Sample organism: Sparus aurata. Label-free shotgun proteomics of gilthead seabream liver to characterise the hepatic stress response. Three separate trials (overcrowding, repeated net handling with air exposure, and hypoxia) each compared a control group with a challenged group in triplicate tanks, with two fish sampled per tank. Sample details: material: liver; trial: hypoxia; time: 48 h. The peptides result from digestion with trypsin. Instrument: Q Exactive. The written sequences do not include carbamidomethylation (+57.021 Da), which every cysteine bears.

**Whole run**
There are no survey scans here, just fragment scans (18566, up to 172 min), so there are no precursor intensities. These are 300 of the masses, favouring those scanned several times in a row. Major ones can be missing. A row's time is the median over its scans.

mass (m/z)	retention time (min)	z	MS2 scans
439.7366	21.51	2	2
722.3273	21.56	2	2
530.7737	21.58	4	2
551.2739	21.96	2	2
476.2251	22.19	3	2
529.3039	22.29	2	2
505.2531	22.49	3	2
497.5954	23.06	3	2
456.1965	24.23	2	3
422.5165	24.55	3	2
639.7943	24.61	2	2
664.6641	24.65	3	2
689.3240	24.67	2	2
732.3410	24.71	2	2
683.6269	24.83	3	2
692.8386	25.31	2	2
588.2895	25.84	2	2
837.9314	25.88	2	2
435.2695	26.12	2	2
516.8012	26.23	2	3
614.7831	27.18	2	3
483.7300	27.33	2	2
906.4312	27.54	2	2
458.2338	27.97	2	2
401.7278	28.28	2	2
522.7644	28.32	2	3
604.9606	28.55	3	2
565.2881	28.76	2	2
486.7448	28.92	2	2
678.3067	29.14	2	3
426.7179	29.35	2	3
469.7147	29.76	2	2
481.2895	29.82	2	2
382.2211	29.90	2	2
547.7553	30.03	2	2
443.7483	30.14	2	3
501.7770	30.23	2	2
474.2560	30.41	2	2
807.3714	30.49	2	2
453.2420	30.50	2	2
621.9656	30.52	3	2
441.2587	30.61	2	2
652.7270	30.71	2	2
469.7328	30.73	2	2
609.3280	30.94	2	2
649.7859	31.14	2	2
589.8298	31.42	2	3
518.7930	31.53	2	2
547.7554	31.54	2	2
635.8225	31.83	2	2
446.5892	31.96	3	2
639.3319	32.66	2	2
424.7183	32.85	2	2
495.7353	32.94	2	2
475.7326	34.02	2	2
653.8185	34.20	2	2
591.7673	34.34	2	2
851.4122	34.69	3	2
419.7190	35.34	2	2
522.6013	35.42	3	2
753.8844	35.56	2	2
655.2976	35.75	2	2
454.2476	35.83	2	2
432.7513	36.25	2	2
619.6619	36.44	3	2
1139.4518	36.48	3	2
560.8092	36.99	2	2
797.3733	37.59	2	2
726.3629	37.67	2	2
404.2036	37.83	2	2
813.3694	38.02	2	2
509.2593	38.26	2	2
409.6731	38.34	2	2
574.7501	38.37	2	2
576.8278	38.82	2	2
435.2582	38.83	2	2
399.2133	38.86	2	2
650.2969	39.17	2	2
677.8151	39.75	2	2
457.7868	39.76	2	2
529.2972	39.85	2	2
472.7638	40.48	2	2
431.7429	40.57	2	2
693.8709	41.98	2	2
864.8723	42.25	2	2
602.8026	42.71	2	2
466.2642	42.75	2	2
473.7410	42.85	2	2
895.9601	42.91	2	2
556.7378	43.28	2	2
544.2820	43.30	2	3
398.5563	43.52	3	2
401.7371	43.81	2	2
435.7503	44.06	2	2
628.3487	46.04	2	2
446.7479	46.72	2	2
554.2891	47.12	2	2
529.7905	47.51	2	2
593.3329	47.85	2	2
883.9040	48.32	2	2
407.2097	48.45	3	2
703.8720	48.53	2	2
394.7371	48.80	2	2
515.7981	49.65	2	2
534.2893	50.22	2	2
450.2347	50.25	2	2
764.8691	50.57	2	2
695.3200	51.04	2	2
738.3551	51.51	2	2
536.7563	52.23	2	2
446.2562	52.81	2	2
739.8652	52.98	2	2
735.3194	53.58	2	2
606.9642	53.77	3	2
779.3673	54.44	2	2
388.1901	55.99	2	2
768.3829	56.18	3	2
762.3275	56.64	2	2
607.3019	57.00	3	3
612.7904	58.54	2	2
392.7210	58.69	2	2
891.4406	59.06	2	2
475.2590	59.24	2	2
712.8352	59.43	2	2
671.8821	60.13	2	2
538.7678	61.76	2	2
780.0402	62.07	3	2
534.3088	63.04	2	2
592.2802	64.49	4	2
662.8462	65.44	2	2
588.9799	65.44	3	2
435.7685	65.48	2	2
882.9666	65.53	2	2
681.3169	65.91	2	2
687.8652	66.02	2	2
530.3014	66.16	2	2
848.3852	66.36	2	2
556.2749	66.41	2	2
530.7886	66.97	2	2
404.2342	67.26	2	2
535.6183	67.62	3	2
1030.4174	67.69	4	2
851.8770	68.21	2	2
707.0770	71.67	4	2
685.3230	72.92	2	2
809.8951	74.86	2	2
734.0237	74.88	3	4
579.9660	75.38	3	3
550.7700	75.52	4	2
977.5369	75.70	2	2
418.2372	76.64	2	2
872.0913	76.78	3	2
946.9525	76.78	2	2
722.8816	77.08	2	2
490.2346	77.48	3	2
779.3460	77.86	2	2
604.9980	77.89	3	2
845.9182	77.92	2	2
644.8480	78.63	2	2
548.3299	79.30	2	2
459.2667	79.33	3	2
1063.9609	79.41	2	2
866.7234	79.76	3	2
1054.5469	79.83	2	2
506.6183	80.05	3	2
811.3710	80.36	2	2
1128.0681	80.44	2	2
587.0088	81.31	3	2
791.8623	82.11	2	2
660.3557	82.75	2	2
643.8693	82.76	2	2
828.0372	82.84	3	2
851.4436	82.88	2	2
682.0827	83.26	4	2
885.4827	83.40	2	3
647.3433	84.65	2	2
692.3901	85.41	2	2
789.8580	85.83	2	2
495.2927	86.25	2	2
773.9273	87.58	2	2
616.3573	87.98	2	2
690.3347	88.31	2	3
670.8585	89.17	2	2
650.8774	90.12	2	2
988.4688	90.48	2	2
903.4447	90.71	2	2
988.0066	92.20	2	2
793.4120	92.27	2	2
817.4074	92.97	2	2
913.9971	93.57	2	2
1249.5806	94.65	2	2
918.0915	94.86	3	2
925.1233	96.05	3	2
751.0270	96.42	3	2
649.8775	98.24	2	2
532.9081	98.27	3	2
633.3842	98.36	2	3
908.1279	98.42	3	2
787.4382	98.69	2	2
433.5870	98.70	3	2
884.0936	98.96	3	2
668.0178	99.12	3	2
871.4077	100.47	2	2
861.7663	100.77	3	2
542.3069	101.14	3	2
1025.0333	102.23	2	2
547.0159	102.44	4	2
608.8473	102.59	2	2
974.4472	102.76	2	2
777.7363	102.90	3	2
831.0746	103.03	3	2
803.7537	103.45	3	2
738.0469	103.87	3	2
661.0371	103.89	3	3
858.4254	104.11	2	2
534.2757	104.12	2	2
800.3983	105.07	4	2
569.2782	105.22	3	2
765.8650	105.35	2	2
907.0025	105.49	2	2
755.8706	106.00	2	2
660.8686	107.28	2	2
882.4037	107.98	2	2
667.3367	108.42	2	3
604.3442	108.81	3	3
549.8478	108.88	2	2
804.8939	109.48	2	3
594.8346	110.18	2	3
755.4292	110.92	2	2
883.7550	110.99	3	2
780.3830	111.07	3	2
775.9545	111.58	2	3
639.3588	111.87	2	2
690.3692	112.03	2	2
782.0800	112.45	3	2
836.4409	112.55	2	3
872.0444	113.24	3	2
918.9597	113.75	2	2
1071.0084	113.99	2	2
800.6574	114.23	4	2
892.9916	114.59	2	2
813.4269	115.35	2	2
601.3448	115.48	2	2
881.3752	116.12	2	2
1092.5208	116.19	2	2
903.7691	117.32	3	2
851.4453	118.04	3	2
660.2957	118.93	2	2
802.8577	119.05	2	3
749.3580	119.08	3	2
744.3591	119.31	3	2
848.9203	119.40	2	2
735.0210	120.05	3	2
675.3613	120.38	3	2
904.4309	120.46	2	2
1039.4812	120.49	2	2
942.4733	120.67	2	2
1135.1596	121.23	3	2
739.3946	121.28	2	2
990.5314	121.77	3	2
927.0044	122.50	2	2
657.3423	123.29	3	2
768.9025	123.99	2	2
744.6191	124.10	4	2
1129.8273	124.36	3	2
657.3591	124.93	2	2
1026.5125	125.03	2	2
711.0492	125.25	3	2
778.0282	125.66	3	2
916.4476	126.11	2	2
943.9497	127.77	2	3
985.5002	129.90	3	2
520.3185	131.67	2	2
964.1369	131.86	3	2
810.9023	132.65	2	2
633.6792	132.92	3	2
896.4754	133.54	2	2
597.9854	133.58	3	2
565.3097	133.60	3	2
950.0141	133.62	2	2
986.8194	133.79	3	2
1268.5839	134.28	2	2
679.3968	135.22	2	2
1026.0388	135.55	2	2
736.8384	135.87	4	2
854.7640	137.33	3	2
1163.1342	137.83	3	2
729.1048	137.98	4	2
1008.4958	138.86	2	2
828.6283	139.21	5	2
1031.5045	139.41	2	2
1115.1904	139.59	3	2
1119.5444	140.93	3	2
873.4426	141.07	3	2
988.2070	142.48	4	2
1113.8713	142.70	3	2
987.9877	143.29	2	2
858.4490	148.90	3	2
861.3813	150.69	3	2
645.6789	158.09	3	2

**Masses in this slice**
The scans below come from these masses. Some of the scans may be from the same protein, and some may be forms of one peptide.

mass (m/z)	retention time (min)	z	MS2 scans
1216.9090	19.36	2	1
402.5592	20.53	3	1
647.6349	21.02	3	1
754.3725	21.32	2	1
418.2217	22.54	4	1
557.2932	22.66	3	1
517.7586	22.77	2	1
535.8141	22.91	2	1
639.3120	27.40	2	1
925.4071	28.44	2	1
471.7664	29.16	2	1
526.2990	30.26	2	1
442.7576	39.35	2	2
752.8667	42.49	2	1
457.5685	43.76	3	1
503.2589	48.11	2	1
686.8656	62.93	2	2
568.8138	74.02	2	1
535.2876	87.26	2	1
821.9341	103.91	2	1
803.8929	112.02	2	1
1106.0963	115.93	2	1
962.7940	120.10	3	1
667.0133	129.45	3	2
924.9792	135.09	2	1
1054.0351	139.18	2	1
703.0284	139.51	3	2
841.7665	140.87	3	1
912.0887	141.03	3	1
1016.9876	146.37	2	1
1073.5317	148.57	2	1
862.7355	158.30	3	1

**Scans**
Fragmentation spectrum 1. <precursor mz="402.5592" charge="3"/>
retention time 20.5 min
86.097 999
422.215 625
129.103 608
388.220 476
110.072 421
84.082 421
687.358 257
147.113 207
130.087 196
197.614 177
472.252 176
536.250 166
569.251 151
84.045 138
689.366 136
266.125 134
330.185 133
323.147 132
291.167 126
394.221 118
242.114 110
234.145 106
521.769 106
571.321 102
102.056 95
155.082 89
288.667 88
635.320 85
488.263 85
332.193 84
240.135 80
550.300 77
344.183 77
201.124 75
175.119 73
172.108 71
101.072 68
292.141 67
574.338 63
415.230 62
Top candidate: EGVKPGHIPGSK [good, 90%]
Source protein: Sulfurtransferase (LOC115576048, A0A671WIK7)
Fragment annotation: {"imm E-H2O": 84.045, "imm K-NH3": 84.082, "imm L/I": 86.097, "a1": 102.056, "imm H": 110.072, "y1-H2O": 129.103, "y1-NH3": 130.087, "y1": 147.113, "PG internal": 155.082, "y2": 234.145, "PGS internal": 242.114, "y3": 291.167, "PGH internal": 292.141, "b7-H2O²⁺": 344.183, "y4": 388.220, "b11-NH3²⁺": 521.769, "b6-H2O": 550.300, "b7-H2O": 687.358}

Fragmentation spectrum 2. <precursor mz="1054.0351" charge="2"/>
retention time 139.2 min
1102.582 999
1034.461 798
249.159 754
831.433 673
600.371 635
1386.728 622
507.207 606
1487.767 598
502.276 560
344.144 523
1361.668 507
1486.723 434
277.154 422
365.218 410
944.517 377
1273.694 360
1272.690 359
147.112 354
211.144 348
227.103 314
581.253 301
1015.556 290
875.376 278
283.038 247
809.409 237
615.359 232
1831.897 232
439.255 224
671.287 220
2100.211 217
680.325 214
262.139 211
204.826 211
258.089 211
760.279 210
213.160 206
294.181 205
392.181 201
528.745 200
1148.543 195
Top candidate: YIDDLTNGLSALSELHAFK [firm, 99%]
Source protein: Alpha-1 globin (LOC115576217, Q19LH3)
Fragment annotation: {"y1": 147.112, "a2": 249.159, "b2": 277.154, "y2": 294.181, "IDD internal": 344.144, "y3": 365.218, "b3": 392.181, "y4": 502.276, "b4": 507.207, "y5": 615.359, "y7": 831.433, "b8-NH3": 875.376, "y8": 944.517, "y9": 1015.556, "y10": 1102.582, "y12": 1272.690, "y12 M+1": 1273.694, "y13": 1386.728}

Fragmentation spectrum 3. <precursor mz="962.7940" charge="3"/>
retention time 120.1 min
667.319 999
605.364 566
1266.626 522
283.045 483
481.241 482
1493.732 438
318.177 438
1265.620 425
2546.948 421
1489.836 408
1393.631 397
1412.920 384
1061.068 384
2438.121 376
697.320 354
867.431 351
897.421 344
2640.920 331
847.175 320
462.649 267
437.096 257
Top candidate: KLSYITLDTDDIDPEGNETVWYNGK [good, 90%]
Source protein: Dimethylglycine dehydrogenase, mitochondrial (DMGDH, A0A671VKX2)
Fragment annotation: {"y3": 318.177, "y4": 481.241, "b5": 605.364, "y5": 667.319, "y12²⁺": 697.320, "y7": 867.431, "b11": 1265.620, "b11 M+1": 1266.626, "y12": 1393.631, "b13": 1493.732}

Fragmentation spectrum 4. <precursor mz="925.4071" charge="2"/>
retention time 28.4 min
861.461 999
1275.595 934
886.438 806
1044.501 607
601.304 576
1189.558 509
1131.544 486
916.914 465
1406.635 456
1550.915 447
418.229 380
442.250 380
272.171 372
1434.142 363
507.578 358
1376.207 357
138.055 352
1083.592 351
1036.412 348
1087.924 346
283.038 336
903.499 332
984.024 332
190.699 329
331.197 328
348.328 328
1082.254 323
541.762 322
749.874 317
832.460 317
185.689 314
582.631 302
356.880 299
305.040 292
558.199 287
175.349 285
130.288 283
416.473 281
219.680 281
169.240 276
Top candidate: GGSNQMSGSSAGLDNNTPR [good, 90%]
Source protein: MIA SH3 domain ER export factor 2 (mia2, A0A671XAK7)
Fragment annotation: {"y2": 272.171, "b6-NH3": 558.199, "y5": 601.304, "y8": 886.438, "y10": 1044.501, "y11": 1131.544, "y13": 1275.595, "y14": 1406.635}

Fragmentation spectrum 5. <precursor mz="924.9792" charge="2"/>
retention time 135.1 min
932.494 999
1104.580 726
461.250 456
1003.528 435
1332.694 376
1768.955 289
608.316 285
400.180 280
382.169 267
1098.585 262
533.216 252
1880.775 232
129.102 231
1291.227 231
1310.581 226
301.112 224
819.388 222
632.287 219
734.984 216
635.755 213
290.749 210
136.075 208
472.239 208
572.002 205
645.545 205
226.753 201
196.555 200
Top candidate: VSSGSVDITAPLNFWAGK [good, 90%]
Source protein: Aldehyde dehydrogenase 9 family, member A1b (aldh9a1b, A0A671UQF3)
Fragment annotation: {"y1-H2O": 129.102, "b5-H2O": 400.180, "y4": 461.250, "y5": 608.316, "b7": 632.287, "y8": 932.494, "y9": 1003.528, "y10": 1104.580, "y12": 1332.694}

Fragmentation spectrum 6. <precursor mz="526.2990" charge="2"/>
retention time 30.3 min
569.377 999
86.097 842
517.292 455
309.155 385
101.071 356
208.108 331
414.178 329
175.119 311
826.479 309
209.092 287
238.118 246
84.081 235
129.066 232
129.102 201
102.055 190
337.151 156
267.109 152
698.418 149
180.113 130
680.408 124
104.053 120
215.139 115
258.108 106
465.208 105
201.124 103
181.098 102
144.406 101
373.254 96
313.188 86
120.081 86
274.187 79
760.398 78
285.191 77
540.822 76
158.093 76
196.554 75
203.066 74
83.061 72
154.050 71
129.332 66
Top candidate: QPGAEPVVVR [firm, 99%]
Source protein: Trifunctional purine biosynthetic protein adenosine-3 (GART, A0A671XRT1)
Fragment annotation: {"a1": 101.071, "imm E": 102.055, "GA internal": 129.066, "y1-NH3": 158.093, "y1": 175.119, "b2-H2O": 208.108, "b2-NH3": 209.092, "GAE internal": 258.108, "y2": 274.187, "y5²⁺": 285.191, "b4-NH3": 337.151, "y3": 373.254, "b5-H2O": 465.208, "prec-H2O²⁺": 517.292, "y5": 569.377, "y6-H2O": 680.408, "y6": 698.418, "b8-H2O": 760.398, "y8": 826.479}

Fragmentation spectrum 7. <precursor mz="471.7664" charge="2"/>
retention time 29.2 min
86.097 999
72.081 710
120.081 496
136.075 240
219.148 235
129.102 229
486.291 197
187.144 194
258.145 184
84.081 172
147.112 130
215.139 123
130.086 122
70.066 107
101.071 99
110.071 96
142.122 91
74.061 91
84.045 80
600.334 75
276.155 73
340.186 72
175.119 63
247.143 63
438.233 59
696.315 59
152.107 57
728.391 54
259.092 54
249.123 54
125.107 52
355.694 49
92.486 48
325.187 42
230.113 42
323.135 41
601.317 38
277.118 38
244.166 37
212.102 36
Top candidate: LTQNPLEK [firm, 99%]
Source protein: 6-phosphofructo-2-kinase/fructose-2, 6-bisphosphatase (Q9YGX7)
Fragment annotation: {"imm P": 70.066, "imm T": 74.061, "imm E-H2O": 84.045, "imm K-NH3": 84.081, "imm L/I": 86.097, "imm Q": 101.071, "y1-H2O": 129.102, "y1-NH3": 130.086, "y1": 147.112, "a2": 187.144, "NP internal": 212.102, "b2": 215.139, "TQ internal": 230.113, "y2-H2O": 258.145, "y2": 276.155, "b3-H2O": 325.187, "PLE internal": 340.186, "y6-H2O²⁺": 355.694, "y4": 486.291, "y5": 600.334, "y6": 728.391}

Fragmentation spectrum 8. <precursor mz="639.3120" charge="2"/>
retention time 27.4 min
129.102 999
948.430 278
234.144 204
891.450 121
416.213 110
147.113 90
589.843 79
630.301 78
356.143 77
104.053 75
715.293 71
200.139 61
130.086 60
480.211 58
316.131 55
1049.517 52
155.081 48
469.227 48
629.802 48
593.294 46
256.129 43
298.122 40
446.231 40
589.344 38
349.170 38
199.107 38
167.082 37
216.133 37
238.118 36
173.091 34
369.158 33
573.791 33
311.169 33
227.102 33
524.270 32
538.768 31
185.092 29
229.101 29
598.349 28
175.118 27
Top candidate: MPSAPSYKPGDK [firm, 99%]
Source protein: Transketolase (TKT, A0A671VZ43)
Fragment annotation: {"imm M": 104.053, "y1-H2O": 129.102, "y1-NH3": 130.086, "y1": 147.113, "b2": 229.101, "PSA-H2O internal": 238.118, "PSA internal": 256.129, "b3-H2O": 298.122, "b3": 316.131, "b4-H2O": 369.158, "y4": 416.213, "y8²⁺": 446.231, "y11²⁺": 573.791, "prec-H2O²⁺": 630.301, "y8": 891.450, "y10": 1049.517}

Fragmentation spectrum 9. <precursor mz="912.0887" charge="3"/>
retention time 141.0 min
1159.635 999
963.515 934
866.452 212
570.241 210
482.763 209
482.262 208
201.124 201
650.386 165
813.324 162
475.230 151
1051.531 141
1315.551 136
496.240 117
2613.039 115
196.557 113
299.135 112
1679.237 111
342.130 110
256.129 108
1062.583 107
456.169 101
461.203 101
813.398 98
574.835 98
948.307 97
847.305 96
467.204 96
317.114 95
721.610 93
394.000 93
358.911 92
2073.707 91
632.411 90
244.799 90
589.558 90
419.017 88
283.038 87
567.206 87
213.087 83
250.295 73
Top candidate: AASSWPDELDENMEPVPSEFIGSVK [good, 90%]
Source protein: UDP-N-acetylglucosamine pyrophosphorylase 1, like 1 (UAP1L1, A0A671YFM0)
Fragment annotation: {"PD internal": 213.087, "b4-H2O": 299.135, "PDE internal": 342.130, "PSEF internal": 461.203, "y9²⁺": 482.262, "y9²⁺ M+1": 482.763, "PDELD internal": 570.241, "y6": 650.386, "y9": 963.515, "y10": 1062.583, "y11": 1159.635, "b12": 1315.551}

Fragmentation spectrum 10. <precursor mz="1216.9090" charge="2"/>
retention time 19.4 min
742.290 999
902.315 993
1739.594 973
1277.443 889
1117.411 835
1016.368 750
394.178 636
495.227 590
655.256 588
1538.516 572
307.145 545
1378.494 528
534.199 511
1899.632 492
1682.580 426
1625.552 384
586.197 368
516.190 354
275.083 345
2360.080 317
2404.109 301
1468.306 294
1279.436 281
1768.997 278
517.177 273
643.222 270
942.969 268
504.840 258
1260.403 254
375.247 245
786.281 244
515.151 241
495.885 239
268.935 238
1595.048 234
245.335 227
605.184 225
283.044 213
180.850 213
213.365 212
Top candidate: TGTCNCGGSCTCTNCSCTSCK [firm, 99%]
Source protein: Metallothionein A (mta, P52727)
Fragment annotation: {"CN internal": 275.083, "y2": 307.145, "y3": 394.178, "y4": 495.227, "b5-H2O": 516.190, "b5-NH3": 517.177, "b5": 534.199, "y5": 655.256, "y6": 742.290, "y7": 902.315, "y8": 1016.368, "y9": 1117.411, "y10-NH3": 1260.403, "y10": 1277.443, "y11": 1378.494, "y12": 1538.516, "y13": 1625.552, "y14": 1682.580, "y15": 1739.594, "y16": 1899.632}

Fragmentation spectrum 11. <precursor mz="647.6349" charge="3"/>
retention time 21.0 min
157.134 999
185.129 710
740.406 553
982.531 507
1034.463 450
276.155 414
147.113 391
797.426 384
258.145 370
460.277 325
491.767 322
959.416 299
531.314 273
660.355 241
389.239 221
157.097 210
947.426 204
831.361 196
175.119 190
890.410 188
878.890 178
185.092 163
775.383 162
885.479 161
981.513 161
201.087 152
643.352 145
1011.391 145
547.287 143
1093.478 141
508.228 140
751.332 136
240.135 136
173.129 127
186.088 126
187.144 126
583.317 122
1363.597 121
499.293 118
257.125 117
Top candidate: LAANAHNSQSGDDEAAIEK [firm, 99%]
Source protein: Kinesin family member 13B (KIF13B, A0A671Y6M5)
Fragment annotation: {"y1": 147.113, "a2": 157.134, "b2": 185.129, "AN internal": 186.088, "EA internal": 201.087, "AAN internal": 257.125, "y2-H2O": 258.145, "y2": 276.155, "y3": 389.239, "y4": 460.277, "y5": 531.314, "y6": 660.355, "y7": 775.383, "y17²⁺": 878.890, "y8": 890.410, "y9": 947.426, "y10": 1034.463, "y13": 1363.597}

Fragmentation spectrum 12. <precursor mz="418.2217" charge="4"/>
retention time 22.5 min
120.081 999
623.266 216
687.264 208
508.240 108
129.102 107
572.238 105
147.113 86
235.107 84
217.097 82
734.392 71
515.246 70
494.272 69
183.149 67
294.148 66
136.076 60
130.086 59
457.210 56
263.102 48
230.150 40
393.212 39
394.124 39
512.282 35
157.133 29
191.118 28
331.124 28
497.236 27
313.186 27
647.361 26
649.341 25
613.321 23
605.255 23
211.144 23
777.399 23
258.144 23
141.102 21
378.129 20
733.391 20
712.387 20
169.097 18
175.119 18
Top candidate: LAQSDPAPLQHHVEK [firm, 99%]
Source protein: Transketolase (TKT, A0A671VZ43)
Fragment annotation: {"y1-H2O": 129.102, "y1-NH3": 130.086, "y1": 147.113, "a2": 157.133, "y2-H2O": 258.144, "b3": 313.186, "y8²⁺": 494.272, "b5-H2O": 497.236, "y4": 512.282, "b5": 515.246, "y5": 649.341, "y6": 777.399}

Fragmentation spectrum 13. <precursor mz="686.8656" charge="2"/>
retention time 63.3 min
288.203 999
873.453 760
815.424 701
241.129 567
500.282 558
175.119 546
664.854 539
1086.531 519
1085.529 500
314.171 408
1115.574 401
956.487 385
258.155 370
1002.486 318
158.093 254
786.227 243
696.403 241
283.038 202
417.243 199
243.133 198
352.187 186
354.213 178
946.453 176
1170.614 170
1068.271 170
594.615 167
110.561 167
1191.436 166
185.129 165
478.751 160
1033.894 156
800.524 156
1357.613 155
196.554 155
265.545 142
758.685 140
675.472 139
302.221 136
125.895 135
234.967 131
Top candidate: TRLEPVMEELR [firm, 99%]
Source protein: Apolipoprotein A-I (apoa1, O42175)
Fragment annotation: {"y1-NH3": 158.093, "y1": 175.119, "b2-NH3": 241.129, "LE internal": 243.133, "b2": 258.155, "y2": 288.203, "b3-NH3": 354.213, "y3": 417.243, "b8²⁺": 478.751, "b4": 500.282, "b6": 696.403, "y7": 873.453, "b8": 956.487, "y8": 1002.486, "b9": 1085.529, "b9 M+1": 1086.531, "y9": 1115.574}

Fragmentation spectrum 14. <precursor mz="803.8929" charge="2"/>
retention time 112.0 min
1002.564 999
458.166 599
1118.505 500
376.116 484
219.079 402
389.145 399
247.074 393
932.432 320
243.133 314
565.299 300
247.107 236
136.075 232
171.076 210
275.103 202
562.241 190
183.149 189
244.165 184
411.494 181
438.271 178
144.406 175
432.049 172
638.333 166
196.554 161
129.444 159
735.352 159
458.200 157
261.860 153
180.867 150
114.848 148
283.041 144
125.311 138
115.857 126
Top candidate: (pyro)-QYNSEPIQVMSISK [good, 90%]
Source protein: chymotrypsin (CHTRI, Q0GYP6)
Fragment annotation: {"imm Y": 136.075, "a2": 247.107, "b2": 275.103, "b3": 389.145, "PIQV internal": 438.271, "b4-H2O": 458.166, "y5": 565.299, "y9": 1002.564}

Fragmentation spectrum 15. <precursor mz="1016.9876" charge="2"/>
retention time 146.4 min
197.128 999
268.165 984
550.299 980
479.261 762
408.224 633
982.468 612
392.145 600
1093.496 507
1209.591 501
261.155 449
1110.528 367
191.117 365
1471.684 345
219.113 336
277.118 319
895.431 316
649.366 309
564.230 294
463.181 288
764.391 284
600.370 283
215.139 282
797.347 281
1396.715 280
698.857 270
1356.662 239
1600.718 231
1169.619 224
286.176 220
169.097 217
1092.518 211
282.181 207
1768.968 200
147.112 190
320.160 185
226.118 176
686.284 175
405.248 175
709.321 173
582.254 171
Top candidate: ITAFEDFVQSMDVAAFNK [firm, 99%]
Source protein: Elongation factor 1-beta (EEF1B2, A0A671YXD7)
Fragment annotation: {"y1": 147.112, "AF-CO internal": 191.117, "b2-H2O": 197.128, "b2": 215.139, "AF internal": 219.113, "y2": 261.155, "b3-H2O": 268.165, "FE internal": 277.118, "b3": 286.176, "TAF internal": 320.160, "FED internal": 392.145, "y3": 408.224, "AFED internal": 463.181, "y4": 479.261, "y5": 550.299, "y6": 649.366, "y7": 764.391, "y8": 895.431, "y9": 982.468, "y10-H2O": 1092.518, "y10-NH3": 1093.496, "y10": 1110.528, "y11": 1209.591, "y12": 1356.662, "y13": 1471.684, "y14": 1600.718}

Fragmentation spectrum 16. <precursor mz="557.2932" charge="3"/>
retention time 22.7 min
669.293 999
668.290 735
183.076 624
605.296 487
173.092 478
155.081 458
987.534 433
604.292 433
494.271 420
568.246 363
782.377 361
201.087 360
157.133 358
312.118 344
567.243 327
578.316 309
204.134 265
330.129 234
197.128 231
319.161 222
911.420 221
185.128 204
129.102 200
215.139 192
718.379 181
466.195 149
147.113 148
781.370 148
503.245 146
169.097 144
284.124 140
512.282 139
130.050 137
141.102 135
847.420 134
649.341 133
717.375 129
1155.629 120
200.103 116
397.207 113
The same neutral mass as scan 12, at another charge and at about the same time. The peaks in common include scan 12's y1, y4, y5 and y8²⁺.
Top candidate: LAQSDPAPLQHHVEK [good, 90%]
Source protein: Transketolase (TKT, A0A671VZ43)
Fragment annotation: {"y1-H2O": 129.102, "y1": 147.113, "a2": 157.133, "b2": 185.128, "y8²⁺": 494.271, "y4": 512.282, "y10²⁺": 578.316, "y5": 649.341, "y8": 987.534, "y10": 1155.629}
Likely also present: EAEITTM(ox)DGK, charge 2, m/z 555.75; its peaks: b2 201.087, y2 204.134, y3 319.161, b3 330.129, y4 466.195, y5 567.243, y6 668.290, y7 781.370

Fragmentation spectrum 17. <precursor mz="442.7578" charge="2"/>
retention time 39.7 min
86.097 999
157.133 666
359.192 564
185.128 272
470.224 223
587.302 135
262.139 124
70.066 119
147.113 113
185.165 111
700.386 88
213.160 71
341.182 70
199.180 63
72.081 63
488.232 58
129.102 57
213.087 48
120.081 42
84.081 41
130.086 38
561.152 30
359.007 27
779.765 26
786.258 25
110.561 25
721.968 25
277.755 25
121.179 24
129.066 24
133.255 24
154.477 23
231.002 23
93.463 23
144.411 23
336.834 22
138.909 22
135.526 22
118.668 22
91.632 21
Top candidate: ALIVEPDK [firm, 99%]
Source protein: Fructose-1,6-bisphosphatase 1 (fbp1b, A0A671VE97)
Fragment annotation: {"imm P": 70.066, "imm V": 72.081, "imm K-NH3": 84.081, "imm L/I": 86.097, "y1-H2O": 129.102, "y1-NH3": 130.086, "y1": 147.113, "a2": 157.133, "b2": 185.128, "IV-CO internal": 185.165, "PD internal": 213.087, "IV internal": 213.160, "y2": 262.139, "y3-H2O": 341.182, "y3": 359.192, "y4-H2O": 470.224, "y4": 488.232, "y5": 587.302, "y6": 700.386}

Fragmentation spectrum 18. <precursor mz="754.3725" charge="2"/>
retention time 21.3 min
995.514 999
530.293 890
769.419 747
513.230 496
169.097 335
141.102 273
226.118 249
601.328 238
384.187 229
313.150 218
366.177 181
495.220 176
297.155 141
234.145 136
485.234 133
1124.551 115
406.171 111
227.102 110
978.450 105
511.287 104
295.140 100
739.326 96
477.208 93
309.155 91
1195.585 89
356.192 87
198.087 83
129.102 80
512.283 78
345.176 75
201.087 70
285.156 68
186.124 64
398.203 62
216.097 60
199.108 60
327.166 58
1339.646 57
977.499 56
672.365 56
Top candidate: PAGSAEPEPAAPAQSK [firm, 99%]
Source protein: Eukaryotic translation initiation factor 3 subunit G (EIF3G, A0A671WZM3)
Fragment annotation: {"y1-H2O": 129.102, "a2": 141.102, "b2": 169.097, "QS-H2O internal": 198.087, "EP-CO internal": 199.108, "AE internal": 201.087, "QS internal": 216.097, "b3": 226.118, "EP internal": 227.102, "y2": 234.145, "a4": 285.156, "b4-H2O": 295.140, "PAQ internal": 297.155, "b4": 313.150, "y3-NH3": 345.176, "a5": 356.192, "b5-H2O": 366.177, "b5": 384.187, "a6": 485.234, "b6-H2O": 495.220, "y5-H2O": 512.283, "b6": 513.230, "y5": 530.293, "y6": 601.328, "y7": 672.365, "b8": 739.326, "y8": 769.419, "y10-H2O": 977.499, "b11": 978.450, "y10": 995.514, "y11": 1124.551, "y12": 1195.585, "y14": 1339.646}

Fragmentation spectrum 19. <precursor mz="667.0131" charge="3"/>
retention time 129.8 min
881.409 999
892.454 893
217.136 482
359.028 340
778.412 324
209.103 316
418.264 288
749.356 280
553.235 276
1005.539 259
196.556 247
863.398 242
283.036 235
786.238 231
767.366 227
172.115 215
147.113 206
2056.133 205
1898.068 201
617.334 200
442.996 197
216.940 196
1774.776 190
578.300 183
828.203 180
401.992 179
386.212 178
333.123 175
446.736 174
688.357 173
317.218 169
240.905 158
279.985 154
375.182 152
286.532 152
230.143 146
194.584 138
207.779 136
Top candidate: AHGTGELTNLLNSICTAVK [firm, 99%]
Source protein: Fructose-1,6-bisphosphatase 1 (fbp1b, A0A671VE97)
Fragment annotation: {"y1": 147.113, "b2": 209.103, "y3": 317.218, "CTA internal": 333.123, "b8-H2O²⁺": 375.182, "y4": 418.264, "b6": 553.235, "y5": 578.300, "b8-H2O": 749.356, "b8": 767.366, "y7": 778.412, "b9-H2O": 863.398, "b9": 881.409, "y8": 892.454, "y9": 1005.539}

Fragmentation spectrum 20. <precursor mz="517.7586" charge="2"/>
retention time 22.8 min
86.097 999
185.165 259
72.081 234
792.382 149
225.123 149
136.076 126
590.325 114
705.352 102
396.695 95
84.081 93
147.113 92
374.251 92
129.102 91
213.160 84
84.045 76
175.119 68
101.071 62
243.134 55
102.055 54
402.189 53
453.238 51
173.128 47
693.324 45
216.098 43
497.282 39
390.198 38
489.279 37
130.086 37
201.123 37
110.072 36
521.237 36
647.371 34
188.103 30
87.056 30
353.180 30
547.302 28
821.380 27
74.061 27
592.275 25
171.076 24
Top candidate: (ac)-SLSDTDKAR [firm, 99%]
Source protein: Alpha-1 globin (LOC115576217, Q19LH3)
Fragment annotation: {"imm T": 74.061, "imm K-NH3": 84.081, "imm L/I": 86.097, "a1": 102.055, "LS-CO internal": 173.128, "y1": 175.119, "LS internal": 201.123, "b2-H2O": 225.123, "b2": 243.134, "y6²⁺": 353.180, "y3": 374.251, "y7²⁺": 396.695, "y8²⁺": 453.238, "y4": 489.279, "y5": 590.325, "y6": 705.352, "y7": 792.382}

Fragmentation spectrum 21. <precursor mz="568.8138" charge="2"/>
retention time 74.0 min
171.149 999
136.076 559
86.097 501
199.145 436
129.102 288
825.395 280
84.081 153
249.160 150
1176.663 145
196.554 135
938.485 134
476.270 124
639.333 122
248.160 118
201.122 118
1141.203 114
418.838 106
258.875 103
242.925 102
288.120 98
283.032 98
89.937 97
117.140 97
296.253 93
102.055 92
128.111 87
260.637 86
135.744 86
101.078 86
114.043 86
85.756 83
Top candidate: VVLGEYDLTK [firm, 99%]
Source protein: Proproteinase E-like (LOC115591486, A0A671WL09)
Fragment annotation: {"imm K-NH3": 84.081, "imm L/I": 86.097, "imm E": 102.055, "y1-H2O": 129.102, "imm Y": 136.076, "a2": 171.149, "b2": 199.145, "y2": 248.160, "y4": 476.270, "y5": 639.333, "y7": 825.395, "y8": 938.485}

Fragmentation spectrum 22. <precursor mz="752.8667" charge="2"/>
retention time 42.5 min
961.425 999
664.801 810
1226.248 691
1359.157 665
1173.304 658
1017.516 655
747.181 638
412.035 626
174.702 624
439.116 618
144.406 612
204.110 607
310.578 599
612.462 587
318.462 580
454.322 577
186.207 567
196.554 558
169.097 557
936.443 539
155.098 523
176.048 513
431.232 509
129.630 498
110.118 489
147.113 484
Top candidate: unidentified

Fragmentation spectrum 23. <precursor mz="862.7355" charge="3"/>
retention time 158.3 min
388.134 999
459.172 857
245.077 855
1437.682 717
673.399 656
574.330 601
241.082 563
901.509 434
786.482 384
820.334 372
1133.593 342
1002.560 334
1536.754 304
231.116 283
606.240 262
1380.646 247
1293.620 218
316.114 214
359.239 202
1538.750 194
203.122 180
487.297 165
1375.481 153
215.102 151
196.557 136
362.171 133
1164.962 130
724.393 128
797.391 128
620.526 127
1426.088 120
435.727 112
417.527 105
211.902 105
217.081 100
Top candidate: (ac)-TDEAFDVMVVGSCMTDLVSQALR [firm, 99%]
Source protein: Ribokinase (RBKS, A0A671TPA2)
Fragment annotation: {"VM-CO internal": 203.122, "DV internal": 215.102, "TD internal": 217.081, "VM internal": 231.116, "b2-H2O": 241.082, "DE internal": 245.077, "DEA internal": 316.114, "y3": 359.239, "FDV internal": 362.171, "b3": 388.134, "b4": 459.172, "y4": 487.297, "y5": 574.330, "b5": 606.240, "y6": 673.399, "y7": 786.482, "b7": 820.334, "y8": 901.509, "y9": 1002.560, "y10": 1133.593, "y11": 1293.620, "y13": 1437.682, "y14": 1536.754}

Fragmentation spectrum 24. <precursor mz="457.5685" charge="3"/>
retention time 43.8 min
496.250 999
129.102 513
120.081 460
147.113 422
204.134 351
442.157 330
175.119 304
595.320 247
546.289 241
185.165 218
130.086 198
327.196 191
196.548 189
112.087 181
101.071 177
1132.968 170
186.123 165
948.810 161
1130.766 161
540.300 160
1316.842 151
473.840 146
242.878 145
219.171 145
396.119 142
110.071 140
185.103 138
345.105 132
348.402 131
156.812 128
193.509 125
Top candidate: unknown

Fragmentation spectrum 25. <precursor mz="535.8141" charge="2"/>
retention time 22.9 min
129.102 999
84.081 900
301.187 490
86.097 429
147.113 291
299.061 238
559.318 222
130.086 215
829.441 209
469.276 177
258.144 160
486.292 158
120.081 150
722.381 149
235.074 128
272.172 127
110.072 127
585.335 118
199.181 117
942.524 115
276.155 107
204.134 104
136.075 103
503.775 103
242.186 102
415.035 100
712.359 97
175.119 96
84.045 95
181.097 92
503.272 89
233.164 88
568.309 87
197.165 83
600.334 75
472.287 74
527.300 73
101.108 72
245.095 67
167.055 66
Against scan 7, this peptide measures about 128.10 Da heavier. The peaks in common include scan 7's y1, y2, y4 and y5.
Top candidate: KLTQNPLEK [firm, 99%]
Source protein: 6-phosphofructo-2-kinase/fructose-2, 6-bisphosphatase (Q9YGX7)
Fragment annotation: {"imm E-H2O": 84.045, "imm K-NH3": 84.081, "imm L/I": 86.097, "a1": 101.108, "y1-H2O": 129.102, "y1-NH3": 130.086, "y1": 147.113, "b2": 242.186, "y2-H2O": 258.144, "y2": 276.155, "y4": 486.292, "prec-NH3²⁺": 527.300, "b5-NH3": 568.309, "b5": 585.335, "y5": 600.334, "y7": 829.441, "y8": 942.524}

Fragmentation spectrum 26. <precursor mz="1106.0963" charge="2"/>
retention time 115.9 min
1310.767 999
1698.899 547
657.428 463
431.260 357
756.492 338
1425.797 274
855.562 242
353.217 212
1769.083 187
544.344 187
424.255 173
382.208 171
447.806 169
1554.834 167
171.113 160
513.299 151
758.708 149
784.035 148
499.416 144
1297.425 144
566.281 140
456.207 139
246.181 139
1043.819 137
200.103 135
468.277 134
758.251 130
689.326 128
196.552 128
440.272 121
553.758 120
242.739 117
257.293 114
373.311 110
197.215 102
Top candidate: LGAASLGSEDPETQVVLINAVK [firm, 99%]
Source protein: Talin 1 (TLN1, A0A671YDV1)
Fragment annotation: {"b2": 171.113, "GAA internal": 200.103, "y2": 246.181, "b5-H2O": 382.208, "y4": 431.260, "PETQ internal": 456.207, "b6": 513.299, "y5": 544.344, "y6": 657.428, "y7": 756.492, "y8": 855.562, "y12": 1310.767, "y13": 1425.797, "y14": 1554.834, "y16": 1698.899}

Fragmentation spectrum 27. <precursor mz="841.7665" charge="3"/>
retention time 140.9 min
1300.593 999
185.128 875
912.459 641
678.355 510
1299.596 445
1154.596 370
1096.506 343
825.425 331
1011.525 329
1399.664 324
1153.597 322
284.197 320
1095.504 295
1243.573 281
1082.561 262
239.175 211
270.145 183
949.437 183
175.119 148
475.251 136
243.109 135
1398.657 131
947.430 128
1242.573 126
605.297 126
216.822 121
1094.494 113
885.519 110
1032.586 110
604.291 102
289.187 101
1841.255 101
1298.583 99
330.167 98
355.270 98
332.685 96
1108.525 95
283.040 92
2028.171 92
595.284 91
Top candidate: SSLETALQAANQGVAAVSFPGSVYR [good, 90%]
Source protein: Trifunctional purine biosynthetic protein adenosine-3 (GART, A0A671XRT1)
Fragment annotation: {"y1": 175.119, "b3-H2O": 270.145, "SLE internal": 330.167, "y6": 678.355, "y7": 825.425, "y8": 912.459, "y9": 1011.525, "y10": 1082.561, "y11": 1153.597, "y11 M+1": 1154.596}
Likely also present: IAVVGFFDDLEGEAAK, charge 2, m/z 840.93; its peaks: b2 185.128, b3 284.197, y3 289.187, y5 475.251, y6 604.291, y9 947.430, y10 1094.494, y12 1298.583

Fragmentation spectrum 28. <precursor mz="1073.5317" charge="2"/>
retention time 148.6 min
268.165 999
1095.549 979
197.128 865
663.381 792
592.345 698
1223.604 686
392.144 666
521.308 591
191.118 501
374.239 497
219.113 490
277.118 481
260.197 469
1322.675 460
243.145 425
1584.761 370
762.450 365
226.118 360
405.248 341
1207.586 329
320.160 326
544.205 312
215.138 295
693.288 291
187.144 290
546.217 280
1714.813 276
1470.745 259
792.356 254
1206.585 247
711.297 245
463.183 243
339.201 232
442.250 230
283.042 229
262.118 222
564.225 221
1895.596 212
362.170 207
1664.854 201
Relative to scan 15, this peptide measures about 113.09 Da heavier. The peaks in common include that scan's b2. Moved by the same mass: that scan's y1 to 260.197 (y2 here), y2 to 374.239 (y3 here), y3 to 521.308 (y4 here), y4 to 592.345 (y5 here), y5 to 663.381 (y6 here).
Top candidate: ITAFEDFVQSMDVAAFNKI [firm, 99%]
Source protein: Elongation factor 1-beta (EEF1B2, A0A671YXD7)
Fragment annotation: {"a2": 187.144, "AF-CO internal": 191.118, "b2-H2O": 197.128, "b2": 215.138, "AF internal": 219.113, "NK internal": 243.145, "y2": 260.197, "FN internal": 262.118, "b3-H2O": 268.165, "FE internal": 277.118, "TAF internal": 320.160, "DFV internal": 362.170, "y3": 374.239, "FED internal": 392.144, "AFED internal": 463.183, "y4": 521.308, "y5": 592.345, "y6": 663.381, "y7": 762.450, "y10": 1095.549, "y11-NH3": 1206.585, "y11-NH3 M+1": 1207.586, "y11": 1223.604, "y12": 1322.675, "y14": 1584.761}

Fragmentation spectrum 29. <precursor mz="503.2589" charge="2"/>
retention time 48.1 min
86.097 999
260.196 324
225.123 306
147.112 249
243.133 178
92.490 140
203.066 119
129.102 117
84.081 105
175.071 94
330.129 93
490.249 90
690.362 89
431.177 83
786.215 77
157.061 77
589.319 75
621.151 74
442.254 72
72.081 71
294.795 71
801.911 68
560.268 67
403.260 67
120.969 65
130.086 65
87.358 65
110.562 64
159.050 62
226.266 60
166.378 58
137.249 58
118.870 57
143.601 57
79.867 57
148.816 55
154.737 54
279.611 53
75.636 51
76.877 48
Top candidate: SDLTVDDIK [firm, 99%]
Source protein: Glucose-6-phosphate 1-dehydrogenase (G6PD, A0A671XWC8)
Fragment annotation: {"imm V": 72.081, "imm K-NH3": 84.081, "imm L/I": 86.097, "y1-H2O": 129.102, "y1-NH3": 130.086, "y1": 147.112, "a2": 175.071, "b2": 203.066, "y2": 260.196, "VDD internal": 330.129, "TVDD internal": 431.177, "y4": 490.249, "y5": 589.319, "y6": 690.362}

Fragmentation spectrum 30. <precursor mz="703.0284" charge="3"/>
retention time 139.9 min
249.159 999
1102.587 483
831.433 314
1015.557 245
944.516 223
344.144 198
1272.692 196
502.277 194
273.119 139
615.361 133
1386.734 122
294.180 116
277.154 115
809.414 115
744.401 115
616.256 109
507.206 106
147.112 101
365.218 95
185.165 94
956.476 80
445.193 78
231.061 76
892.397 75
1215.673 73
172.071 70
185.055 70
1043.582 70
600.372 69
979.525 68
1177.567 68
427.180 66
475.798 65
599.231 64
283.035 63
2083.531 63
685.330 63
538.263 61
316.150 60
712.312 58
The same neutral mass as scan 2, at another charge. The peaks in common include scan 2's y4, y5, y7, y8, y9, y10, y12 and y13.
Top candidate: YIDDLTNGLSALSELHAFK [firm, 99%]
Source protein: Alpha-1 globin (LOC115576217, Q19LH3)
Fragment annotation: {"y1": 147.112, "NG internal": 172.071, "DD internal": 231.061, "a2": 249.159, "TNG internal": 273.119, "b2": 277.154, "y2": 294.180, "IDD internal": 344.144, "y3": 365.218, "DDLT internal": 445.193, "y4": 502.277, "b4": 507.206, "y5": 615.361, "y6": 744.401, "y7": 831.433, "b8": 892.397, "y8": 944.516, "y9": 1015.557, "y10": 1102.587, "y11": 1215.673, "y12": 1272.692, "y13": 1386.734}

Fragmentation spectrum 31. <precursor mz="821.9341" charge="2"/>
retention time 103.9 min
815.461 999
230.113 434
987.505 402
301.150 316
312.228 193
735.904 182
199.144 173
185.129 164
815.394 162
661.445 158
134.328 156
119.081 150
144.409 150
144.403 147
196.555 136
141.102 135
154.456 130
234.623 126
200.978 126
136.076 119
Top candidate: TQAIEIGDPLLESTR [good, 90%]
Source protein: Aldehyde dehydrogenase 9 family, member A1b (aldh9a1b, A0A671UQF3)
Fragment annotation: {"AI internal": 185.129, "b2": 230.113, "b3": 301.150, "y7": 815.461, "y9": 987.505}

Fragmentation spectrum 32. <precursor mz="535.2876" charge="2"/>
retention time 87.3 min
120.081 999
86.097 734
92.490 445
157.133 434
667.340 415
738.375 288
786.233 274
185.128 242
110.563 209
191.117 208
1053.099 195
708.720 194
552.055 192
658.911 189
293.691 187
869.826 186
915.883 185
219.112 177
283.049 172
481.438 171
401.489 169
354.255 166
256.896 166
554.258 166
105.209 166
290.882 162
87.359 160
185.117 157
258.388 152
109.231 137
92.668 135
Top candidate: LAFALSERY [firm, 99%]
Source protein: Alpha-1 globin (LOC115576217, Q19LH3)
Fragment annotation: {"imm L/I": 86.097, "imm F": 120.081, "a2": 157.133, "b2": 185.128, "AF-CO internal": 191.117, "AF internal": 219.112, "y4": 554.258, "y5": 667.340, "y6": 738.375}

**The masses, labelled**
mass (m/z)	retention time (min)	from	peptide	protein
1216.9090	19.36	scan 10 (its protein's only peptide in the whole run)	TGTCNCGGSCTCTNCSCTSCK	mta (rests on one peptide)
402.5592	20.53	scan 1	EGVKPGHIPGSK	Sulfurtransferase (A0A671WIK7)
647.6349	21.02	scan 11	LAANAHNSQSGDDEAAIEK	KIF13B
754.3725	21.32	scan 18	PAGSAEPEPAAPAQSK	EIF3G
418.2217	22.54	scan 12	LAQSDPAPLQHHVEK	TKT
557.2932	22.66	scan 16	LAQSDPAPLQHHVEK	TKT
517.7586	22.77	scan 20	(ac)-SLSDTDKAR	Alpha-1 globin (Q19LH3)
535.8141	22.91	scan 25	KLTQNPLEK	6-phosphofructo-2-kinase/fructose-2, 6-bisphosphatase (Q9YGX7)
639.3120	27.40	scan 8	MPSAPSYKPGDK	TKT
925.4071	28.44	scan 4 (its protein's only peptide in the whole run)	GGSNQMSGSSAGLDNNTPR	mia2 (rests on one peptide)
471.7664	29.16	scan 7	LTQNPLEK	6-phosphofructo-2-kinase/fructose-2, 6-bisphosphatase (Q9YGX7)
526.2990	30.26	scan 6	QPGAEPVVVR	GART
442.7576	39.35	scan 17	ALIVEPDK	fbp1b
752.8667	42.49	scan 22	unassigned	-
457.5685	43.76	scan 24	unassigned	-
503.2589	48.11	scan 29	SDLTVDDIK	G6PD
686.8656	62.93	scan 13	TRLEPVMEELR	apoa1
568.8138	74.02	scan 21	VVLGEYDLTK	Proproteinase E-like (A0A671WL09)
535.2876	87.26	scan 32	LAFALSERY	Alpha-1 globin (Q19LH3)
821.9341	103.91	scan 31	TQAIEIGDPLLESTR	aldh9a1b
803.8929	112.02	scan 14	(pyro)-QYNSEPIQVMSISK	CHTRI
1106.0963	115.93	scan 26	LGAASLGSEDPETQVVLINAVK	TLN1
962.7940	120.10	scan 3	KLSYITLDTDDIDPEGNETVWYNGK	DMGDH
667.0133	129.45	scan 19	AHGTGELTNLLNSICTAVK	fbp1b
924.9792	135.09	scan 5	VSSGSVDITAPLNFWAGK	aldh9a1b
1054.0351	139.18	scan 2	YIDDLTNGLSALSELHAFK	Alpha-1 globin (Q19LH3)
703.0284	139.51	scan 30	YIDDLTNGLSALSELHAFK	Alpha-1 globin (Q19LH3)
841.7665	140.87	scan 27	SSLETALQAANQGVAAVSFPGSVYR	GART
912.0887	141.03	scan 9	AASSWPDELDENMEPVPSEFIGSVK	UAP1L1
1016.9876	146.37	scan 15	ITAFEDFVQSMDVAAFNK	EEF1B2
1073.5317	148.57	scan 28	ITAFEDFVQSMDVAAFNKI	EEF1B2
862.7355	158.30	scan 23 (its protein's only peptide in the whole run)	(ac)-TDEAFDVMVVGSCMTDLVSQALR	RBKS (rests on one peptide)

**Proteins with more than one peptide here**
- Scans 2, 20, 30 and 32: 3 peptides of Alpha-1 globin (LOC115576217, Q19LH3). These scans cover residues 2-10, 75-93 and 135-143 of its 144 residues.
- Scans 5 and 31: 2 peptides of Aldehyde dehydrogenase 9 family, member A1b (aldh9a1b, A0A671UQF3). These scans cover residues 29-46 and 340-354 of its 522 residues.
- Scans 6 and 27: 2 peptides of Trifunctional purine biosynthetic protein adenosine-3 (GART, A0A671XRT1). These scans cover residues 393-417 and 768-777 of its 1010 residues.
- Scans 7 and 25: 2 peptides of 6-phosphofructo-2-kinase/fructose-2, 6-bisphosphatase (Q9YGX7). These scans cover residues 7-15 of its 470 residues.
- Scans 8, 12 and 16: 2 peptides of Transketolase (TKT, A0A671VZ43). These scans cover residues 187-201 and 304-315 of its 628 residues.
- Scans 15 and 28: 2 peptides of Elongation factor 1-beta (EEF1B2, A0A671YXD7). These scans cover residues 209-227 of its 227 residues.
- Scans 17 and 19: 2 peptides of Fructose-1,6-bisphosphatase 1 (fbp1b, A0A671VE97). These scans cover residues 25-43 and 103-110 of its 337 residues.